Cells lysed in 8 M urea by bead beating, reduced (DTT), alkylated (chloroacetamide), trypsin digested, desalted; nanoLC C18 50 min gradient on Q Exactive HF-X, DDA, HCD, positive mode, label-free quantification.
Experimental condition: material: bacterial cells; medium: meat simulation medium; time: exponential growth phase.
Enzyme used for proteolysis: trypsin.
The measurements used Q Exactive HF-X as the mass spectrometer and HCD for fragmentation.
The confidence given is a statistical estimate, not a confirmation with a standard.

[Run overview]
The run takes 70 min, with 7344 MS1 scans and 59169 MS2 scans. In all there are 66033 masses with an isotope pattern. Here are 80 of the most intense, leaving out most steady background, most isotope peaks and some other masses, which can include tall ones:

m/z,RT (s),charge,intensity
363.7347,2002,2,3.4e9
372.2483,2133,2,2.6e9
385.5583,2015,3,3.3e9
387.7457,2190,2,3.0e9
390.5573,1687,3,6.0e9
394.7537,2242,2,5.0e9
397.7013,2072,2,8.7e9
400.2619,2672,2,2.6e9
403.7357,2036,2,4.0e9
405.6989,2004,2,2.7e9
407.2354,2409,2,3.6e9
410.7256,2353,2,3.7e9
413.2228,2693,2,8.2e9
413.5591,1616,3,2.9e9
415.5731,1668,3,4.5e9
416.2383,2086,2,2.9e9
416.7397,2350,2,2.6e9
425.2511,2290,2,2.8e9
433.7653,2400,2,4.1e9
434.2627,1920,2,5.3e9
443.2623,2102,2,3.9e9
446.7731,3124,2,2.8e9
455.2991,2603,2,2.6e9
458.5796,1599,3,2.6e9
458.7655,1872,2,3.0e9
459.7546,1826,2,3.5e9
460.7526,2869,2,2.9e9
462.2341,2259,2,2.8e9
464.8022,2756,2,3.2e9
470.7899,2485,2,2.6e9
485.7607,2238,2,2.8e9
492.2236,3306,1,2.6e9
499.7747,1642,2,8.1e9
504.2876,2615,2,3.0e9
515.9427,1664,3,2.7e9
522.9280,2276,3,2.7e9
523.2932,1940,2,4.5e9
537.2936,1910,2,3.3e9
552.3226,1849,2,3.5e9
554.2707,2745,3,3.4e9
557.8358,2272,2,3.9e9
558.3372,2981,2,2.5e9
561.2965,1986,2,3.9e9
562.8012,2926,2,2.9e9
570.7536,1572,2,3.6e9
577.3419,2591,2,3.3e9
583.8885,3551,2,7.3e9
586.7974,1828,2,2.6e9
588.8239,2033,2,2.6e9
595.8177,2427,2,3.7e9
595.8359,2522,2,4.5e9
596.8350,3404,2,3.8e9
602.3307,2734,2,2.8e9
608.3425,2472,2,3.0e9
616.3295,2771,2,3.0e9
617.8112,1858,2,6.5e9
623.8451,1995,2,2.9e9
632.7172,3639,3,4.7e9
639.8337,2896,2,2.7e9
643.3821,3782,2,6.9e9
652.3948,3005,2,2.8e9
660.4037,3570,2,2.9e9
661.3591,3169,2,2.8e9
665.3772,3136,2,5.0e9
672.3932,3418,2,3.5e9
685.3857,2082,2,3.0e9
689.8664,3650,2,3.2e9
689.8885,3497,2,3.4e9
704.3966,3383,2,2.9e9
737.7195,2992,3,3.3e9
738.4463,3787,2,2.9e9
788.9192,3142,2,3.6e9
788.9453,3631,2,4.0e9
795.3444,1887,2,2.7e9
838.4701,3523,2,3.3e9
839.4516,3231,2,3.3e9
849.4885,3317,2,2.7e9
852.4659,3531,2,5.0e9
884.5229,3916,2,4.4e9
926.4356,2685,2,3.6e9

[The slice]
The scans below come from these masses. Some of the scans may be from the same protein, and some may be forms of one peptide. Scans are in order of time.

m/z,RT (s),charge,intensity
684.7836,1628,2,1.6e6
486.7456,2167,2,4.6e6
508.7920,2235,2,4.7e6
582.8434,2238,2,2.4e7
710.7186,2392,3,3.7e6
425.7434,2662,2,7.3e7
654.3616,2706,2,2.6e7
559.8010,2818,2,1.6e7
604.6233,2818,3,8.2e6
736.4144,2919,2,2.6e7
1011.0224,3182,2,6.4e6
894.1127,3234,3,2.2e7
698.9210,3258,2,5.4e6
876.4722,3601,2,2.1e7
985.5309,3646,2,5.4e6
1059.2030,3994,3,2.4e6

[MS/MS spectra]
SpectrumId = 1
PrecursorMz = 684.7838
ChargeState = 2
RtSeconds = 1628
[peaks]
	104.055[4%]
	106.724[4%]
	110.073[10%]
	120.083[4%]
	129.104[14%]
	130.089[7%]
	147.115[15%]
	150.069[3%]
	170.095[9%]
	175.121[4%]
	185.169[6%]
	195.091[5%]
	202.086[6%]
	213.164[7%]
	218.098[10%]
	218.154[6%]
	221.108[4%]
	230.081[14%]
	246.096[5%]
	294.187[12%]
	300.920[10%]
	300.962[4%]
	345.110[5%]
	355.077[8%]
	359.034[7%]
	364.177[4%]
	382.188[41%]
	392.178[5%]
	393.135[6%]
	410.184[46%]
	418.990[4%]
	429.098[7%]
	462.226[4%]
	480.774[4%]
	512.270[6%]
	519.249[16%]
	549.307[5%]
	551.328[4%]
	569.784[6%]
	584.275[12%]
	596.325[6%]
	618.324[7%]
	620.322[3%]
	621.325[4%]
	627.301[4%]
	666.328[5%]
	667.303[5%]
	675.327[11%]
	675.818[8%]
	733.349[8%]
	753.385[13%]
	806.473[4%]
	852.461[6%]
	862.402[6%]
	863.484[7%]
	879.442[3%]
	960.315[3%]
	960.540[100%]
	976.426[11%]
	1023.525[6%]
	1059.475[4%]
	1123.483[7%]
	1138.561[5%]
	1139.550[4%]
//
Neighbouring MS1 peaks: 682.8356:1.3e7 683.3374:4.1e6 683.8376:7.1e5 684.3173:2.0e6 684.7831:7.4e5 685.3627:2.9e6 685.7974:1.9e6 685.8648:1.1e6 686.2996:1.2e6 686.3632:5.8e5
Labelled peaks:
| m/z | ion |
|---|---|
| 147.115 | y1 +K |
| 218.154 | y2 +A |
| 462.226 | y4 +DE |
| 519.249 | y5 +G |
| 618.324 | y6 +V |
| 733.349 | y7 +D |
| 862.402 | y8 +E |
| 1123.483 | y10 +M[+15.9949]N |
| 246.096 | b2 +NM |
| 393.135 | b3 +M[+15.9949] |
| 129.104 | y1-H2O |
| 130.089 | y1-NH3 |
| 1059.475 | y10-CH4SO |
| 218.098 | a2 |
| 104.055 | M immonium |
Peptide candidates:
  NMM[+15.9949]NEDVGDEAK: 0.90
Protein: Alpha/beta hydrolase (CNY62_08615, A0A1D2LXF3)

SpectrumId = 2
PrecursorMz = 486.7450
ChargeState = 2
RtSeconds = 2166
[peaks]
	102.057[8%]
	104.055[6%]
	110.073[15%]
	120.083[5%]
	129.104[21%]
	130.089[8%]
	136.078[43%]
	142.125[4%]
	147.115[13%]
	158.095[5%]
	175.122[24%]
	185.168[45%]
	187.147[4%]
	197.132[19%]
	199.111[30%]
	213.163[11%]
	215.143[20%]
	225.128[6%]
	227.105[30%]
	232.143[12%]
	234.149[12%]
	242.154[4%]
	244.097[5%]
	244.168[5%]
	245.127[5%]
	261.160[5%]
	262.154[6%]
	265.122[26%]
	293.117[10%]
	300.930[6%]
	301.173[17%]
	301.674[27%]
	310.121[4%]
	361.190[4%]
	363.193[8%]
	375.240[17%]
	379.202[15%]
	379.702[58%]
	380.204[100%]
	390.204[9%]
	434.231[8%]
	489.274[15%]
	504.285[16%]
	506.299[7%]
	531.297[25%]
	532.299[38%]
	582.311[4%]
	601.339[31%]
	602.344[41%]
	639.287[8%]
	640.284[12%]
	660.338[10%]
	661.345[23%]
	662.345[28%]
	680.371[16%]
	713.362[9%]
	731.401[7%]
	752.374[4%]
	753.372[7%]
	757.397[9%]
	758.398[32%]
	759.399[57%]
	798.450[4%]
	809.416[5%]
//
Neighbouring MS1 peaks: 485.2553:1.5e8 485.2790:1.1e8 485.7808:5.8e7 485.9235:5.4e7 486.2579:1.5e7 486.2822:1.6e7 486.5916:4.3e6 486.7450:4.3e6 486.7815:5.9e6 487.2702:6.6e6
Labelled peaks:
| m/z | ion |
|---|---|
| 147.115 | y1 +K |
| 234.149 | y2 +S |
| 363.193 | y3 +E |
| 434.231 | y4 +A |
| 680.371 | y6 +FV |
| 809.416 | y7 +E |
| 293.117 | b2 +YE |
| 129.104 | y1-H2O |
| 130.089 | y1-NH3 |
| 265.122 | a2 |
| 102.057 | E immonium |
| 120.083 | F immonium |
| 136.078 | Y immonium |
Peptide candidates:
  YEFVAESK: 0.99
Protein: PepSY domain-containing protein (BTBSAS_100026, A0A1D2L745)
Looks chimeric with: LSEHGDLTPEISR [z=3] - y1 175.122, y2 262.154, y3 375.240, y4 504.285, y5 601.339, b6 639.287, b7 752.374

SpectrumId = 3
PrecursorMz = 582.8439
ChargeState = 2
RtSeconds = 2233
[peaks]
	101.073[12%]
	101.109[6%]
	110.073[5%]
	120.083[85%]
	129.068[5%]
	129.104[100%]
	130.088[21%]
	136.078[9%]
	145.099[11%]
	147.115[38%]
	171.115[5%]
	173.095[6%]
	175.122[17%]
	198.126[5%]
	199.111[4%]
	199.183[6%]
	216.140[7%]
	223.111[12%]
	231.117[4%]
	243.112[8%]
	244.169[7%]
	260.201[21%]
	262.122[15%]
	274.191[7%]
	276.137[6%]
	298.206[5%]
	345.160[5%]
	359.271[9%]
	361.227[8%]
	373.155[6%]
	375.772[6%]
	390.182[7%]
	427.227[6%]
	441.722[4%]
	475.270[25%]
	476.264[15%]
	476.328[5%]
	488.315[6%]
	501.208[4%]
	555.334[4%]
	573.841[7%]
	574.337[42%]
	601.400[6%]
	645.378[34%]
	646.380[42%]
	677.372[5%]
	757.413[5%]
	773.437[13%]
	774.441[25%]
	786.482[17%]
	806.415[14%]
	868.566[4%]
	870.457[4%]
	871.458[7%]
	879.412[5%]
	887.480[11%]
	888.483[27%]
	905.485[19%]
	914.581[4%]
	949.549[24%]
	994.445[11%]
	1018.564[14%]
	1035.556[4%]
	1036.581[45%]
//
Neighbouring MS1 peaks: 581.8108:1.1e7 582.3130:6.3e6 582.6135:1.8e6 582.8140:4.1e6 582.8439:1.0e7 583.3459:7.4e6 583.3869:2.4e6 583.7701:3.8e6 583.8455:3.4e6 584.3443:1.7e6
Labelled peaks:
| m/z | ion |
|---|---|
| 147.115 | y1 +K |
| 260.201 | y2 +L |
| 359.271 | y3 +V |
| 488.315 | y4 +E |
| 601.400 | y5 +L |
| 786.482 | y7 +GQ |
| 949.549 | y8 +Y |
| 1036.581 | y9 +S |
| 216.140 | b2 +KS |
| 677.372 | b6 |
| 806.415 | b7 +E |
| 905.485 | b8 +V |
| 1018.564 | b9 +L |
| 129.104 | y1-H2O |
| 130.088 | y1-NH3 |
| 198.126 | b2-H2O |
| 199.111 | b2-NH3 |
| 887.480 | b8-H2O |
| 101.109 | a1 |
| 573.841 | parent-H2O²⁺ |
| 101.073 | Q immonium |
| 136.078 | Y immonium |
Peptide candidates:
  KSYGQLEVLK: 0.99
Protein: Amino acid ABC transporter ATP-binding protein (artR, A0A1D2K1V2)
Looks chimeric with: GAFNQAVNSVR [z=2] - b2 129.068, y1 175.122, y2 274.191, b3 276.137, y3 361.227, b4 390.182, y4 475.270, y5 574.337, y6 645.378, y7 773.437

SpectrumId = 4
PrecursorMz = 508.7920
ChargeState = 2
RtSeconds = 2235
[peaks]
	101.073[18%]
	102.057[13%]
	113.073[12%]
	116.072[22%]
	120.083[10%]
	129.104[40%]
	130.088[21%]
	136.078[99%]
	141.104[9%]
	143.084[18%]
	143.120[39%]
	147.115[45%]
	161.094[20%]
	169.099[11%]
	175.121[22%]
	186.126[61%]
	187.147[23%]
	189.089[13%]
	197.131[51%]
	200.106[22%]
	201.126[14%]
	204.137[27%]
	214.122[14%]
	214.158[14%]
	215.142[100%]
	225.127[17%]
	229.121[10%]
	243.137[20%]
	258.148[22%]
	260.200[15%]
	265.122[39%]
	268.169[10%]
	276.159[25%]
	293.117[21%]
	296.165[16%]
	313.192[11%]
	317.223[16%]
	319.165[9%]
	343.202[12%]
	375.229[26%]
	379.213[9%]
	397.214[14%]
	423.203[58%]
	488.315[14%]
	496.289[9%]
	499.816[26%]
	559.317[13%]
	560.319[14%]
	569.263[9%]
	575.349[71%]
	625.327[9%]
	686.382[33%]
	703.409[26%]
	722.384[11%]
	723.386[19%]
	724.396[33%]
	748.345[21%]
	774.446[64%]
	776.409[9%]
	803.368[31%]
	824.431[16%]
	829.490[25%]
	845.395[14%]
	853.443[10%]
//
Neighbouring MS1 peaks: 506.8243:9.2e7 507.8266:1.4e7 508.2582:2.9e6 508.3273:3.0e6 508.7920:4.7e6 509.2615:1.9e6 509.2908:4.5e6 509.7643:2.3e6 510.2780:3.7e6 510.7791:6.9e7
Labelled peaks:
| m/z | ion |
|---|---|
| 147.115 | y1 +K |
| 276.159 | y2 +E |
| 375.229 | y3 +V |
| 488.315 | y4 +L |
| 575.349 | y5 +S |
| 703.409 | y6 +Q |
| 774.446 | y7 +A |
| 243.137 | b2 +EL |
| 129.104 | y1-H2O |
| 130.088 | y1-NH3 |
| 258.148 | y2-H2O |
| 686.382 | y6-NH3 |
| 343.202 | y6-H2O²⁺ |
| 379.213 | y7-NH3²⁺ |
| 225.127 | b2-H2O |
| 296.165 | b3-H2O |
| 625.327 | b6-NH3 |
| 724.396 | b7-NH3 |
| 853.443 | b8-NH3 |
| 102.057 | a1 |
| 215.142 | a2 |
| 313.192 | int LAQ |
| 101.073 | Q immonium |
Peptide candidates:
  ELAQSLVEK: 0.99
Protein: Osmotically inducible protein C (CNY62_09970, A0A1D2LZ74)

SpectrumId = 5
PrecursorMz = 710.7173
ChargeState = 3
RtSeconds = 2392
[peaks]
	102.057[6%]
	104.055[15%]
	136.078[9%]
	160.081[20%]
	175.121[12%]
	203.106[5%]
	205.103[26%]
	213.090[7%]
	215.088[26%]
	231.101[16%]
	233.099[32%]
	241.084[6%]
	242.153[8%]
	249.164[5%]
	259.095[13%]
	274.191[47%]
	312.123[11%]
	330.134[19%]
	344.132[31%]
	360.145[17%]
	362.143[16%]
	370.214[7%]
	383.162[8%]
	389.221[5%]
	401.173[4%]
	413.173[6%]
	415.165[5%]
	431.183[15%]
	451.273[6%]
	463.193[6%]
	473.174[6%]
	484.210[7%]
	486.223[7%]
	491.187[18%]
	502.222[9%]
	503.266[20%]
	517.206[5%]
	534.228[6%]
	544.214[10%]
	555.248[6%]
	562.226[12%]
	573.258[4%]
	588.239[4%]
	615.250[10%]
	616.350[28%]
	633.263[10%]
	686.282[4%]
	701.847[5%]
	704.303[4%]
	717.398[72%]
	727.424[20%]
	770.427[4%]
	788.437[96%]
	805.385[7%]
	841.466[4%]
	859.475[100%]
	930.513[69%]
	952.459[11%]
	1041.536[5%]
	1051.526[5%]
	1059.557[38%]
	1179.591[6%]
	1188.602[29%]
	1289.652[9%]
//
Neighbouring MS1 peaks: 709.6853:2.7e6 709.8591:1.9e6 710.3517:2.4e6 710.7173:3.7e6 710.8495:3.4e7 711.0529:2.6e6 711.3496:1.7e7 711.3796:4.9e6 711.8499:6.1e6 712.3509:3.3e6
Labelled peaks: none
Peptide candidates: no confident match

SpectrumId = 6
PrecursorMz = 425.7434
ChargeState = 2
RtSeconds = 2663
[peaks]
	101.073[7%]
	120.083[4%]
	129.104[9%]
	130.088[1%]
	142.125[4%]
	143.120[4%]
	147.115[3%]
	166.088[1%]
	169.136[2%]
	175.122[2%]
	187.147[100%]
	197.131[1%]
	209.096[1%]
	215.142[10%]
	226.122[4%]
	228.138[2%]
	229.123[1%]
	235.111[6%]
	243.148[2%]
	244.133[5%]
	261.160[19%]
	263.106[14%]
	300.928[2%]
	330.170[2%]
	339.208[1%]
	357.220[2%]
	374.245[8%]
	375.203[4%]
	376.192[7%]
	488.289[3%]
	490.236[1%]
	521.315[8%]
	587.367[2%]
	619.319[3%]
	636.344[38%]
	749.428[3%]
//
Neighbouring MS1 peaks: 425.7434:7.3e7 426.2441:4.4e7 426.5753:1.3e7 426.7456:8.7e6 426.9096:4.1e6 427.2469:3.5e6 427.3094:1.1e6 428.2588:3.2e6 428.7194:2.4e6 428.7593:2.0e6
Labelled peaks:
| m/z | ion |
|---|---|
| 147.115 | y1 +K |
| 261.160 | y2 +N |
| 374.245 | y3 +L |
| 521.315 | y4 +F |
| 636.344 | y5 +D |
| 749.428 | y6 +I |
| 215.142 | b2 +TI |
| 330.170 | b3 +D |
| 129.104 | y1-H2O |
| 130.088 | y1-NH3 |
| 243.148 | y2-H2O |
| 244.133 | y2-NH3 |
| 357.220 | y3-NH3 |
| 619.319 | y5-NH3 |
| 197.131 | b2-H2O |
| 187.147 | a2 |
| 228.138 | int LN |
| 229.123 | int ID |
| 235.111 | int DF-CO |
| 263.106 | int DF |
| 376.192 | int IDF |
| 490.236 | int DFLN |
| 120.083 | F immonium |
Peptide candidates:
  TIDFLNK: 0.99
Protein: Amino acid ABC transporter ATP-binding protein (artR, A0A1D2K1V2)

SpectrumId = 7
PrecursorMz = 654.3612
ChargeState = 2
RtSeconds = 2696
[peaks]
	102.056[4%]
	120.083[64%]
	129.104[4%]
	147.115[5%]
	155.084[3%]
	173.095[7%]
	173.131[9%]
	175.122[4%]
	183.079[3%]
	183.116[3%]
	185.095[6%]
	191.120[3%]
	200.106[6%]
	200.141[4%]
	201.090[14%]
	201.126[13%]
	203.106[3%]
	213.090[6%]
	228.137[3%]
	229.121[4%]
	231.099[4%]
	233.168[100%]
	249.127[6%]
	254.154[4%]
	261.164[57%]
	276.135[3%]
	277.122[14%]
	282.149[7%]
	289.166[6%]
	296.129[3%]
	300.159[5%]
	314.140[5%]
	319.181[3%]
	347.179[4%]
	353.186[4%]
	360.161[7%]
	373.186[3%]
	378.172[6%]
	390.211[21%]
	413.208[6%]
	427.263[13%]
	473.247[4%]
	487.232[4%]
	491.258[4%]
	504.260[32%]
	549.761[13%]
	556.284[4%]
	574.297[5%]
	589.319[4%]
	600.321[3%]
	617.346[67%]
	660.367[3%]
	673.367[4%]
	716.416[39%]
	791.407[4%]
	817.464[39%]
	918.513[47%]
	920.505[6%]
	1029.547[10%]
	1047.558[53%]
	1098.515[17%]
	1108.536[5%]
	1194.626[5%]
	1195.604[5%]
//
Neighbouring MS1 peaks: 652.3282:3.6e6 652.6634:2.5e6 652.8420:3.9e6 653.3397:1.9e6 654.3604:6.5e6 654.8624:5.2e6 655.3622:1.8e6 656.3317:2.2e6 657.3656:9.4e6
Labelled peaks:
| m/z | ion |
|---|---|
| 175.122 | y1 +R |
| 289.166 | y3 +GG |
| 390.211 | y4 +T |
| 504.260 | y5 +N |
| 617.346 | y6 +I |
| 716.416 | y7 +V |
| 817.464 | y8 +T |
| 918.513 | y9 +T |
| 1047.558 | y10 +E |
| 1194.626 | y11 +F |
| 261.164 | b2 +LF |
| 491.258 | b4 +ET |
| 373.186 | y4-NH3 |
| 487.232 | y5-NH3 |
| 600.321 | y6-NH3 |
| 1029.547 | y10-H2O |
| 473.247 | b4-H2O |
| 574.297 | b5-H2O |
| 673.367 | b6-H2O |
| 233.168 | a2 |
| 173.131 | int TV-CO |
| 183.116 | int TV-H2O |
| 185.095 | int TT-H2O |
| 200.141 | int IN-CO |
| 201.126 | int TV |
| 203.106 | int TT |
| 213.090 | int ET-H2O |
| 228.137 | int IN |
| 231.099 | int ET |
| 249.127 | int FE-CO |
| 277.122 | int FE |
| 360.161 | int FET-H2O |
| 378.172 | int FET |
| 102.056 | E immonium |
| 120.083 | F immonium |
Peptide candidates:
  LFETTVINTGGR: 0.99
Protein: Osmotically inducible protein C (CNY62_09970, A0A1D2LZ74)

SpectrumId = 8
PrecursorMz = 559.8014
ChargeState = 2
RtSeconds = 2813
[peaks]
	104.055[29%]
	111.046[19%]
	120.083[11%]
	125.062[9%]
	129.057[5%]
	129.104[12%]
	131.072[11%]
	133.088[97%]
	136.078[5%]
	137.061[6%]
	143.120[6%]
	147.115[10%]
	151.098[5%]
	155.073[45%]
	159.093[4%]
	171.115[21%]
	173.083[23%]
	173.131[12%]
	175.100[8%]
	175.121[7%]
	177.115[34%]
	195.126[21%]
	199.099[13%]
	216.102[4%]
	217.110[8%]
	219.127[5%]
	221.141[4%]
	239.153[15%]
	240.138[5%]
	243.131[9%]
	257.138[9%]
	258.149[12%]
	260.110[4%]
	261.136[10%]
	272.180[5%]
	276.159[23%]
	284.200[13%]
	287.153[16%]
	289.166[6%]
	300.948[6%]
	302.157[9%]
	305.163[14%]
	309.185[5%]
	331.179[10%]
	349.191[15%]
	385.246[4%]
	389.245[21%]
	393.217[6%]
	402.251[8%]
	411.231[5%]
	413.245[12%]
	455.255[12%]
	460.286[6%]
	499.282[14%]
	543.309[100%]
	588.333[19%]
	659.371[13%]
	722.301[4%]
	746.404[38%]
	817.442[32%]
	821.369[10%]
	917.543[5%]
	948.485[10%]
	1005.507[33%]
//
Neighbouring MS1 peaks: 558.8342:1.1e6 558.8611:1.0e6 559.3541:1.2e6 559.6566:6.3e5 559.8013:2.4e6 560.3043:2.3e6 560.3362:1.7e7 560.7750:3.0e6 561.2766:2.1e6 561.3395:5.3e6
Labelled peaks:
| m/z | ion |
|---|---|
| 175.121 | y1 +R |
| 289.166 | y2 +N |
| 402.251 | y3 +I |
| 588.333 | y4 +W |
| 659.371 | y5 +A |
| 746.404 | y6 +S |
| 817.442 | y7 +A |
| 948.485 | y8 +M |
| 1005.507 | y9 +G |
| 171.115 | b2 +IG |
| 302.157 | b3 +M |
| 143.120 | a2 |
| 260.110 | int GMA |
| 104.055 | M immonium |
| 159.093 | W immonium |
Peptide candidates:
  IGMASAWINR: 0.99
Protein: Phosphoserine phosphatase (CNY62_07885, A0A1D2JVZ4)

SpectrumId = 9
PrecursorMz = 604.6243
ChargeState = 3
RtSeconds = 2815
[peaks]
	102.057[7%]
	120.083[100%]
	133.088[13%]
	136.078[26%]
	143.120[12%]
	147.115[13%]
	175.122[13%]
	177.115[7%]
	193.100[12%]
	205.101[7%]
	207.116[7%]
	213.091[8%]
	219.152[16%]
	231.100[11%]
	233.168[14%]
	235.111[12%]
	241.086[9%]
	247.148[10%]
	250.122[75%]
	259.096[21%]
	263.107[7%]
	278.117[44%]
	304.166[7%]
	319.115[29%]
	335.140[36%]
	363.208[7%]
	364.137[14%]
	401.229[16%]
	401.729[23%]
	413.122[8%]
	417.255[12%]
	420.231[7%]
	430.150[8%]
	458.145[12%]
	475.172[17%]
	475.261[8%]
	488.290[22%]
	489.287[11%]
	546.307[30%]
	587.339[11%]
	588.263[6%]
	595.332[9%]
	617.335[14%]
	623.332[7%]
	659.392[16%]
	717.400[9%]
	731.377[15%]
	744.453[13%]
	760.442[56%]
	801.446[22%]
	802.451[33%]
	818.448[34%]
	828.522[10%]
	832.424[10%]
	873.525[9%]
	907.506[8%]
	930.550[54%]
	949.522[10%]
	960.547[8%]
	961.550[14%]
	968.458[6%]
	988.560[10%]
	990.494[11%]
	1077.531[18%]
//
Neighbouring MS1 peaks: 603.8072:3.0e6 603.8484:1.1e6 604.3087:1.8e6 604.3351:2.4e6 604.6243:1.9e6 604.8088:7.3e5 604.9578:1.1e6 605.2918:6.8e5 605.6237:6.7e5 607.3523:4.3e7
Labelled peaks: none
Peptide candidates: unidentified

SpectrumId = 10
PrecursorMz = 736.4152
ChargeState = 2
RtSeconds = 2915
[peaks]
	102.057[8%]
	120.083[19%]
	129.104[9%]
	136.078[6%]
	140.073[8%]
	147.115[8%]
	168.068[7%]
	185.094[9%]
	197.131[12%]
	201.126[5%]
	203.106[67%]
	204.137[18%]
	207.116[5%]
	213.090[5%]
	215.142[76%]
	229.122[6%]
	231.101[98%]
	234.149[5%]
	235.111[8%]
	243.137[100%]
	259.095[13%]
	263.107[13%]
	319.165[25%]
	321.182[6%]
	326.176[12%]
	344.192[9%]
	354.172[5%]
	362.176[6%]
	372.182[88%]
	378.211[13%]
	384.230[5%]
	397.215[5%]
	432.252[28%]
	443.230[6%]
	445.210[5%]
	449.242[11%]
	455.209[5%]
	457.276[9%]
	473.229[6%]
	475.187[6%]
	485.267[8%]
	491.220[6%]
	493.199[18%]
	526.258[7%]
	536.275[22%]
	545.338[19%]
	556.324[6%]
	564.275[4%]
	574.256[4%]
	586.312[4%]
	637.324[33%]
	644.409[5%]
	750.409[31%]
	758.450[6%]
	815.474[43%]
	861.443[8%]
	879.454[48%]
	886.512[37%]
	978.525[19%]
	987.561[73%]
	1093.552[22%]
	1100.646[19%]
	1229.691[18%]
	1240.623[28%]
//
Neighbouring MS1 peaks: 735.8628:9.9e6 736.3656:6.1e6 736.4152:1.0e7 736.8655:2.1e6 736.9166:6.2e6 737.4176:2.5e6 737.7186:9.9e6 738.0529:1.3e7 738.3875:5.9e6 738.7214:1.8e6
Labelled peaks:
| m/z | ion |
|---|---|
| 147.115 | y1 +K |
| 204.137 | y2 +G |
| 319.165 | y3 +D |
| 432.252 | y4 +I |
| 545.338 | y5 +I |
| 644.409 | y6 +V |
| 758.450 | y7 +N |
| 815.474 | y8 +G |
| 886.512 | y9 +A |
| 987.561 | y10 +T |
| 1100.646 | y11 +I |
| 1229.691 | y12 +E |
| 243.137 | b2 +LE |
| 372.182 | b3 +E |
| 485.267 | b4 +I |
| 586.312 | b5 +T |
| 129.104 | y1-H2O |
| 354.172 | b3-H2O |
| 215.142 | a2 |
| 201.126 | int ID-CO |
| 229.122 | int ID |
| 259.095 | int EE |
| 384.230 | int GNVI |
| 473.229 | int EEIT |
| 102.057 | E immonium |
Peptide candidates:
  LEEITAGNVIIDGK: 0.99
Protein: Amino acid ABC transporter ATP-binding protein (artR, A0A1D2K1V2)
Looks chimeric with: TEFDVELTSAGSSK [z=2] - b2 231.101, y2 234.149, y3 321.182, y5 449.242, b4 493.199, y6 536.275, y7 637.324, y8 750.409, y9 879.454, y10 978.525, y11 1093.552, y12 1240.623

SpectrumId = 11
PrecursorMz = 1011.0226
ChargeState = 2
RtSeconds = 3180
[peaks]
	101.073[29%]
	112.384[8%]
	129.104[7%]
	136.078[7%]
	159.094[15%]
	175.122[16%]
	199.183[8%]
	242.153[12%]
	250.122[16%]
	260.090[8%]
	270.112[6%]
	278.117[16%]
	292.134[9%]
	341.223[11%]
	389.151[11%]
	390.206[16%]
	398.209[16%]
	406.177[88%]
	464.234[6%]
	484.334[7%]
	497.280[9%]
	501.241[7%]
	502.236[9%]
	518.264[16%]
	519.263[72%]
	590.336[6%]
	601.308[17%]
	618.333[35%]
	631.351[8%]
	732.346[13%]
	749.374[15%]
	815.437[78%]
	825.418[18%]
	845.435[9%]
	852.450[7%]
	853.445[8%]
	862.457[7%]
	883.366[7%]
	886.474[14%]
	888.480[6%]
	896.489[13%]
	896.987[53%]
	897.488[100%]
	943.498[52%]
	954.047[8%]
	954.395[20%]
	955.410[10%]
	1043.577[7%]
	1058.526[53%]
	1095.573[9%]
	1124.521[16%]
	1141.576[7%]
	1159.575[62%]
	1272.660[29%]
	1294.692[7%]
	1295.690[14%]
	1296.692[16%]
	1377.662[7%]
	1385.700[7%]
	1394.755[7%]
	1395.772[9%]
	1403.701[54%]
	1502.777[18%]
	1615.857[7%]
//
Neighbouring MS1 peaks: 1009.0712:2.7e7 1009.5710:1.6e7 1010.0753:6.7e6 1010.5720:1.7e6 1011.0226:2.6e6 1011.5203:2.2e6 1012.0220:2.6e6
Labelled peaks:
| m/z | ion |
|---|---|
| 390.206 | y3 +NEK |
| 518.264 | y4 +Q |
| 631.351 | y5 +L |
| 815.437 | y7 +PS |
| 886.474 | y8 +A |
| 943.498 | y9 +G |
| 1058.526 | y10 +N[+0.9840] |
| 1159.575 | y11 +T |
| 1272.660 | y12 +L |
| 1403.701 | y13 +M |
| 1502.777 | y14 +V |
| 1615.857 | y15 +L |
| 278.117 | b2 +NY |
| 406.177 | b3 +Q |
| 519.263 | b4 +L |
| 618.333 | b5 +V |
| 749.374 | b6 +M |
| 862.457 | b7 +L |
| 129.104 | y1-H2O |
| 501.241 | y4-NH3 |
| 1385.700 | y13-H2O |
| 389.151 | b3-NH3 |
| 502.236 | b4-NH3 |
| 601.308 | b5-NH3 |
| 732.346 | b6-NH3 |
| 845.435 | b7-NH3 |
| 250.122 | a2 |
| 590.336 | a5 |
| 242.153 | int QL |
| 292.134 | int YQ |
| 341.223 | int QLV |
| 101.073 | Q immonium |
| 136.078 | Y immonium |
Peptide candidates:
  NYQLVMLTN[+0.9840]GAPSLQNEK: 0.99
Protein: Phosphoserine phosphatase (CNY62_07885, A0A1D2JVZ4)

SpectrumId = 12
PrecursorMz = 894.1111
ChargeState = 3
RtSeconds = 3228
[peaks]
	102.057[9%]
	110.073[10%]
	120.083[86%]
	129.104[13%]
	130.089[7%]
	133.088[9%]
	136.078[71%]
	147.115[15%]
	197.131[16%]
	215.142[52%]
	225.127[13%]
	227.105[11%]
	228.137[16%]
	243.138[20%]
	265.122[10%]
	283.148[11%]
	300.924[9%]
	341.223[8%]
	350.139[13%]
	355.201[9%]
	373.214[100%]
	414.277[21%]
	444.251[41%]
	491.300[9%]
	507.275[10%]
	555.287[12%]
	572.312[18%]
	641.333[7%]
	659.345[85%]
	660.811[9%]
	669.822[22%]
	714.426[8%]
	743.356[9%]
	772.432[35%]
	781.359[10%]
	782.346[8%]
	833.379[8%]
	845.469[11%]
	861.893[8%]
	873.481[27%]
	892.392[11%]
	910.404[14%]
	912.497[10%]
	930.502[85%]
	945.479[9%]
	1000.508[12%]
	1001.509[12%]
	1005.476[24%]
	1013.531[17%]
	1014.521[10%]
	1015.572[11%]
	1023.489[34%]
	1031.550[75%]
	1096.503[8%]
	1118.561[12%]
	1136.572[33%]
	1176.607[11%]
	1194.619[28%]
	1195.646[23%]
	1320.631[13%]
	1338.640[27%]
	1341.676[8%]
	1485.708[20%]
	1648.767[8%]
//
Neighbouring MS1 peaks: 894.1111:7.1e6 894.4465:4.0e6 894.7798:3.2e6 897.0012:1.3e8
Labelled peaks: none
Peptide candidates: no peptide assigned

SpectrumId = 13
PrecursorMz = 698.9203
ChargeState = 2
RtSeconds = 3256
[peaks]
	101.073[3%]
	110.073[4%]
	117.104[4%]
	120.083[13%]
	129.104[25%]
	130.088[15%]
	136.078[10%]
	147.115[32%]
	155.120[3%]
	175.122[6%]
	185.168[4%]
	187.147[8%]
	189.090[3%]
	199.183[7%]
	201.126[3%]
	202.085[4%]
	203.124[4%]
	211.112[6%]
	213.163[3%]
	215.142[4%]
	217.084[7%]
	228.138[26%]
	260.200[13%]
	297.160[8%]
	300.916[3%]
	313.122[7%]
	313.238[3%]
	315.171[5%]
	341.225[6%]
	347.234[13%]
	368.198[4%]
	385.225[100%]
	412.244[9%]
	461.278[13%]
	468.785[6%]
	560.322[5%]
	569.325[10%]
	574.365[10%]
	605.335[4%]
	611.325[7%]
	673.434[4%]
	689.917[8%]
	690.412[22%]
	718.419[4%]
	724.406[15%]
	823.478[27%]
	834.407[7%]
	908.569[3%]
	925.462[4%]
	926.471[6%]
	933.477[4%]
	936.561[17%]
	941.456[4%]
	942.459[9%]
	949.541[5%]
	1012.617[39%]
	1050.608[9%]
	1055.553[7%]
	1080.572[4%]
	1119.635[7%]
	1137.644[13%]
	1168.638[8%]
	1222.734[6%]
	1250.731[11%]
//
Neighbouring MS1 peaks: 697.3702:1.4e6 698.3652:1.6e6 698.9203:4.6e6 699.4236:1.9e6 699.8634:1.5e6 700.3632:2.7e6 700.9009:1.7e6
Labelled peaks:
| m/z | ion |
|---|---|
| 147.115 | y1 +K |
| 260.200 | y2 +L |
| 347.234 | y3 +S |
| 461.278 | y4 +N |
| 574.365 | y5 +L |
| 673.434 | y6 +V |
| 1012.617 | y9 +PEL |
| 385.225 | b3 +RID |
| 611.325 | b5 +PE |
| 724.406 | b6 +L |
| 823.478 | b7 +V |
| 412.244 | b7²⁺ |
| 936.561 | b8 +L |
| 468.785 | b8²⁺ |
| 1050.608 | b9 +N |
| 1137.644 | b10 +S |
| 569.325 | b10²⁺ |
| 1250.731 | b11 +L |
| 129.104 | y1-H2O |
| 130.088 | y1-NH3 |
| 368.198 | b3-NH3 |
| 1119.635 | b10-H2O |
| 560.322 | b10-H2O²⁺ |
| 908.569 | a8 |
| 1222.734 | a11 |
| 689.917 | parent-H2O²⁺ |
| 690.412 | parent-NH3²⁺ |
| 185.168 | int LV-CO |
| 201.126 | int SL |
| 202.085 | int NS |
| 213.163 | int LV |
| 228.138 | int LN |
| 297.160 | int LNS-H2O |
| 315.171 | int LNS |
Peptide candidates:
  RIDPELVLNSLK: 0.99
Protein: PepSY domain-containing protein (BTBSAS_100026, A0A1D2L745)

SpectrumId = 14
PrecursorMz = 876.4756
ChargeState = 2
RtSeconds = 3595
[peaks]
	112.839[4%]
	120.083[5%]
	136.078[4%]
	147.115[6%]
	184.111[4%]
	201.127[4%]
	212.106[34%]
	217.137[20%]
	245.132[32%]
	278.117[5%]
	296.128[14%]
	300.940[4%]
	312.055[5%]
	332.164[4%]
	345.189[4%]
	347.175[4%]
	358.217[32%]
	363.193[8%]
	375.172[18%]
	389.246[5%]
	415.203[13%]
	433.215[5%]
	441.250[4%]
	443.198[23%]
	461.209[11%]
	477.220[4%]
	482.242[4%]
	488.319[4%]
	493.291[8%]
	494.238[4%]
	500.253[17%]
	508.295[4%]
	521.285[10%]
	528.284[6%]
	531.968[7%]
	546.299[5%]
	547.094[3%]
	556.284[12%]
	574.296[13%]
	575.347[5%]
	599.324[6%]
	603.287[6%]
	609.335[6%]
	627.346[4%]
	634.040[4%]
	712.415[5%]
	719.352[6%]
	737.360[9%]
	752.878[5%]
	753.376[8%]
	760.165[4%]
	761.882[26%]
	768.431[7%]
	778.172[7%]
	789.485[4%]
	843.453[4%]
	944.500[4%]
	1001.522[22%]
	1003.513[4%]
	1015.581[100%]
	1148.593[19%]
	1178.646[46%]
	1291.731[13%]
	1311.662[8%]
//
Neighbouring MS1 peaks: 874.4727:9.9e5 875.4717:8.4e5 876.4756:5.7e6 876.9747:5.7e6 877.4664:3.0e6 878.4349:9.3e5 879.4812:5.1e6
Labelled peaks:
| m/z | ion |
|---|---|
| 147.115 | y1 +K |
| 389.246 | y3 +LE |
| 488.319 | y4 +V |
| 575.347 | y5 +S |
| 789.485 | y7 +TL |
| 1015.581 | y9 +PE |
| 508.295 | y9²⁺ |
| 1178.646 | y10 +Y |
| 1291.731 | y11 +L |
| 768.431 | y13²⁺ +PF |
| 461.209 | b4 |
| 574.296 | b5 +L |
| 737.360 | b6 +Y |
| 296.128 | b3-H2O |
| 443.198 | b4-H2O |
| 556.284 | b5-H2O |
| 719.352 | b6-H2O |
| 433.215 | a4 |
| 546.299 | a5 |
| 201.127 | int LS |
| 217.137 | int PF-CO |
| 245.132 | int PF |
| 332.164 | int SPF |
| 358.217 | int PFL |
| 521.285 | int PFLY |
| 627.346 | int PETLSV |
| 120.083 | F immonium |
| 136.078 | Y immonium |
Peptide candidates:
  ESPFLYPETLSVLEK: 0.99
Protein: Phosphoserine phosphatase (CNY62_07885, A0A1D2JVZ4)

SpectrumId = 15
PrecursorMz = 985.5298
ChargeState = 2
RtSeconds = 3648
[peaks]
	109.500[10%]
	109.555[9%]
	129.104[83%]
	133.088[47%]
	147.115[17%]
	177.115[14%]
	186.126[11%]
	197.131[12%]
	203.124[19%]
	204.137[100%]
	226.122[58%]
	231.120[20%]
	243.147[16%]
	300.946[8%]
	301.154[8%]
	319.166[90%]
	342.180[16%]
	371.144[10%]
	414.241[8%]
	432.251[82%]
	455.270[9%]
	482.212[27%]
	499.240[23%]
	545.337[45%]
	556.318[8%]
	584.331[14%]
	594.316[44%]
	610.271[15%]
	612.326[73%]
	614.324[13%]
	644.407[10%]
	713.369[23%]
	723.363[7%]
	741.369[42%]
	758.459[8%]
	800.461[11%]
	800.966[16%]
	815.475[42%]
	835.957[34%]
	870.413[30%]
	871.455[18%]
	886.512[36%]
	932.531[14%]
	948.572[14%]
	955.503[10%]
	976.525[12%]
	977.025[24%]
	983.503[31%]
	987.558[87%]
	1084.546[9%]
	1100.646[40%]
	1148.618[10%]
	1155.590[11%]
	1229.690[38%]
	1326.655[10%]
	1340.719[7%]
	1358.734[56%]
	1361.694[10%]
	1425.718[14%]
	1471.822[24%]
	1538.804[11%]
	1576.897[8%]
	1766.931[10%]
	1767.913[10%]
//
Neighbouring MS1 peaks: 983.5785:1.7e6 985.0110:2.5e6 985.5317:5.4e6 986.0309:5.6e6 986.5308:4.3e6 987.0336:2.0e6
Compared with scan 10, this peptide measures about 498.23 Da heavier. The peaks in common include that scan's y5, y6, y7, y8, y9, y10, y11 and y12. Shifted by that mass: that scan's b2 to 741.369 (b6 here), b3 to 870.413 (b7 here), b4 to 983.503 (b8 here), b5 to 1084.546 (b9 here).
Labelled peaks:
| m/z | ion |
|---|---|
| 147.115 | y1 +K |
| 204.137 | y2 +G |
| 319.166 | y3 +D |
| 432.251 | y4 +I |
| 545.337 | y5 +I |
| 644.407 | y6 +V |
| 758.459 | y7 +N |
| 815.475 | y8 +G |
| 886.512 | y9 +A |
| 987.558 | y10 +T |
| 1100.646 | y11 +I |
| 1229.690 | y12 +E |
| 1358.734 | y13 +E |
| 1471.822 | y14 +L |
| 800.461 | y15²⁺ +K |
| 371.144 | b3 +C[+39.9949]LN |
| 499.240 | b4 +K |
| 612.326 | b5 +L |
| 741.369 | b6 +E |
| 870.413 | b7 +E |
| 983.503 | b8 +I |
| 1084.546 | b9 +T |
| 1155.590 | b10 +A |
| 1326.655 | b12 +GN |
| 1425.718 | b13 +V |
| 713.369 | b13²⁺ |
| 1538.804 | b14 +I |
| 1766.931 | b16 +ID |
| 129.104 | y1-H2O |
| 186.126 | y2-H2O |
| 301.154 | y3-H2O |
| 414.241 | y4-H2O |
| 1340.719 | y13-H2O |
| 482.212 | b4-NH3 |
| 594.316 | b5-H2O |
| 723.363 | b6-H2O |
| 584.331 | a5 |
| 955.503 | a8 |
| 976.525 | parent-H2O²⁺ |
| 977.025 | parent-NH3²⁺ |
| 243.147 | int NK |
| 342.180 | int AGNV |
| 800.966 | y15²⁺ 13C |
Peptide candidates:
  C[+39.9949]LNKLEEITAGNVIIDGK: 0.70
Protein: Amino acid ABC transporter ATP-binding protein (artR, A0A1D2K1V2), if the peptide is right

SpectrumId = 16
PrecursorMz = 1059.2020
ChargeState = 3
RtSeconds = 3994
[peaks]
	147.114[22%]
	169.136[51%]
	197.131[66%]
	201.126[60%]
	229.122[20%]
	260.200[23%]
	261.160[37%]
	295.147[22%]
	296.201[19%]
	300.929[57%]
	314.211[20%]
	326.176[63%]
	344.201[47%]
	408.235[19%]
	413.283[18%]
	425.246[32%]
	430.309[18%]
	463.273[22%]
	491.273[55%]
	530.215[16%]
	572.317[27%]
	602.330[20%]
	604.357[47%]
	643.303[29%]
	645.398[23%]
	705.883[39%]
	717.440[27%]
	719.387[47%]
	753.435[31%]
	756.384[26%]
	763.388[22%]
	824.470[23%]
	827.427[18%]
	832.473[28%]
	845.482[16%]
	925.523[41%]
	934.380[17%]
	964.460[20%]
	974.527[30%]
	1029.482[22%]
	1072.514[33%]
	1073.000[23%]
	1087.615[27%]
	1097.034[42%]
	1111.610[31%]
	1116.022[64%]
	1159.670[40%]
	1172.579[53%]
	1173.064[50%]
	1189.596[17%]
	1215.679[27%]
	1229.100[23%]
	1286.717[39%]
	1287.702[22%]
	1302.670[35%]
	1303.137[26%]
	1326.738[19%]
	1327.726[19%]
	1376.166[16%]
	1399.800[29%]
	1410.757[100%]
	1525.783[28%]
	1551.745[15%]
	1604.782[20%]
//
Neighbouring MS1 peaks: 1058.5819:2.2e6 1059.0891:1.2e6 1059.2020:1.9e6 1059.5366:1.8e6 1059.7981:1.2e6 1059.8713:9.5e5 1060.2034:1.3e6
Labelled peaks:
| m/z | ion |
|---|---|
| 147.114 | y1 +K |
| 260.200 | y2 +I |
| 430.309 | y4 +GL |
| 753.435 | y7 +GHE |
| 824.470 | y8 +A |
| 925.523 | y9 +T |
| 1111.610 | y10 +W |
| 1410.757 | y13 +PTT |
| 705.883 | y13²⁺ |
| 1525.783 | y14 +D |
| 763.388 | y14²⁺ |
| 964.460 | y18²⁺ |
| 1072.514 | y20²⁺ +SE |
| 1116.022 | y21²⁺ +S |
| 1172.579 | y22²⁺ +I |
| 1229.100 | y23²⁺ +I |
| 1376.166 | y25²⁺ +FF |
| 229.122 | b2 +DL |
| 326.176 | b3 +P |
| 425.246 | b4 +V |
| 572.317 | b5 +F |
| 719.387 | b6 +F |
| 832.473 | b7 +I |
| 413.283 | y4-NH3 |
| 201.126 | a2 |
| 344.201 | int PVF |
| 408.235 | int FFI |
| 491.273 | int PVFF |
| 604.357 | int PVFFI |
| 717.440 | int PVFFII |
Peptide candidates:
  DLPVFFIISSESDEADPTTWTAGHEGLIK: 0.99
Protein: Alpha/beta hydrolase (CNY62_08615, A0A1D2LXF3)
Looks chimeric with: LSIVVTNSILEDMVNQVGGK [z=2] - y3 261.160, b3 314.211, y6 602.330, y11 1189.596

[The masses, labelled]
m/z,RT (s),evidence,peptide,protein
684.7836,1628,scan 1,NMM[+15.9949]NEDVGDEAK,Alpha/beta hydrolase (A0A1D2LXF3)
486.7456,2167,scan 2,YEFVAESK,PepSY domain-containing protein (A0A1D2L745)
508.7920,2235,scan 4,ELAQSLVEK,Osmotically inducible protein C (A0A1D2LZ74)
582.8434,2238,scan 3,KSYGQLEVLK,artR
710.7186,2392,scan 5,unlabelled,-
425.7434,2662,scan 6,TIDFLNK,artR
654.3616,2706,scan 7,LFETTVINTGGR,Osmotically inducible protein C (A0A1D2LZ74)
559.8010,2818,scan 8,IGMASAWINR,Phosphoserine phosphatase (A0A1D2JVZ4)
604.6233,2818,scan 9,unlabelled,-
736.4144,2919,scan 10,LEEITAGNVIIDGK,artR
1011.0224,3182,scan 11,NYQLVMLTN[+0.9840]GAPSLQNEK,Phosphoserine phosphatase (A0A1D2JVZ4)
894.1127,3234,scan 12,unlabelled,-
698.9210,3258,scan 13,RIDPELVLNSLK,PepSY domain-containing protein (A0A1D2L745)
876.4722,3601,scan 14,ESPFLYPETLSVLEK,Phosphoserine phosphatase (A0A1D2JVZ4)
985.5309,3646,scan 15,C[+39.9949]LNKLEEITAGNVIIDGK (uncertain),"artR, if the peptide is right"
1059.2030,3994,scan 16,DLPVFFIISSESDEADPTTWTAGHEGLIK,Alpha/beta hydrolase (A0A1D2LXF3)

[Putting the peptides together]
- Scans 1 and 16: 2 peptides of Alpha/beta hydrolase (CNY62_08615, A0A1D2LXF3). These scans cover residues 228-239 and 256-284 of its 322 residues.
- Scans 2 and 13: 2 peptides of PepSY domain-containing protein (BTBSAS_100026, A0A1D2L745). These scans cover residues 37-48 and 92-99 of its 110 residues.
- Scans 3, 6 and 10: 3 peptides of Amino acid ABC transporter ATP-binding protein (artR, A0A1D2K1V2). These scans cover residues 11-20, 52-65 and 234-240 of its 242 residues. Scan 15 may belong here too.
- Scans 4 and 7: 2 peptides of Osmotically inducible protein C (CNY62_09970, A0A1D2LZ74). These scans cover residues 4-15 and 108-116 of its 140 residues.
- Scans 8, 11 and 14: 3 peptides of Phosphoserine phosphatase (CNY62_07885, A0A1D2JVZ4). These scans cover residues 129-143, 147-164 and 225-234 of its 262 residues.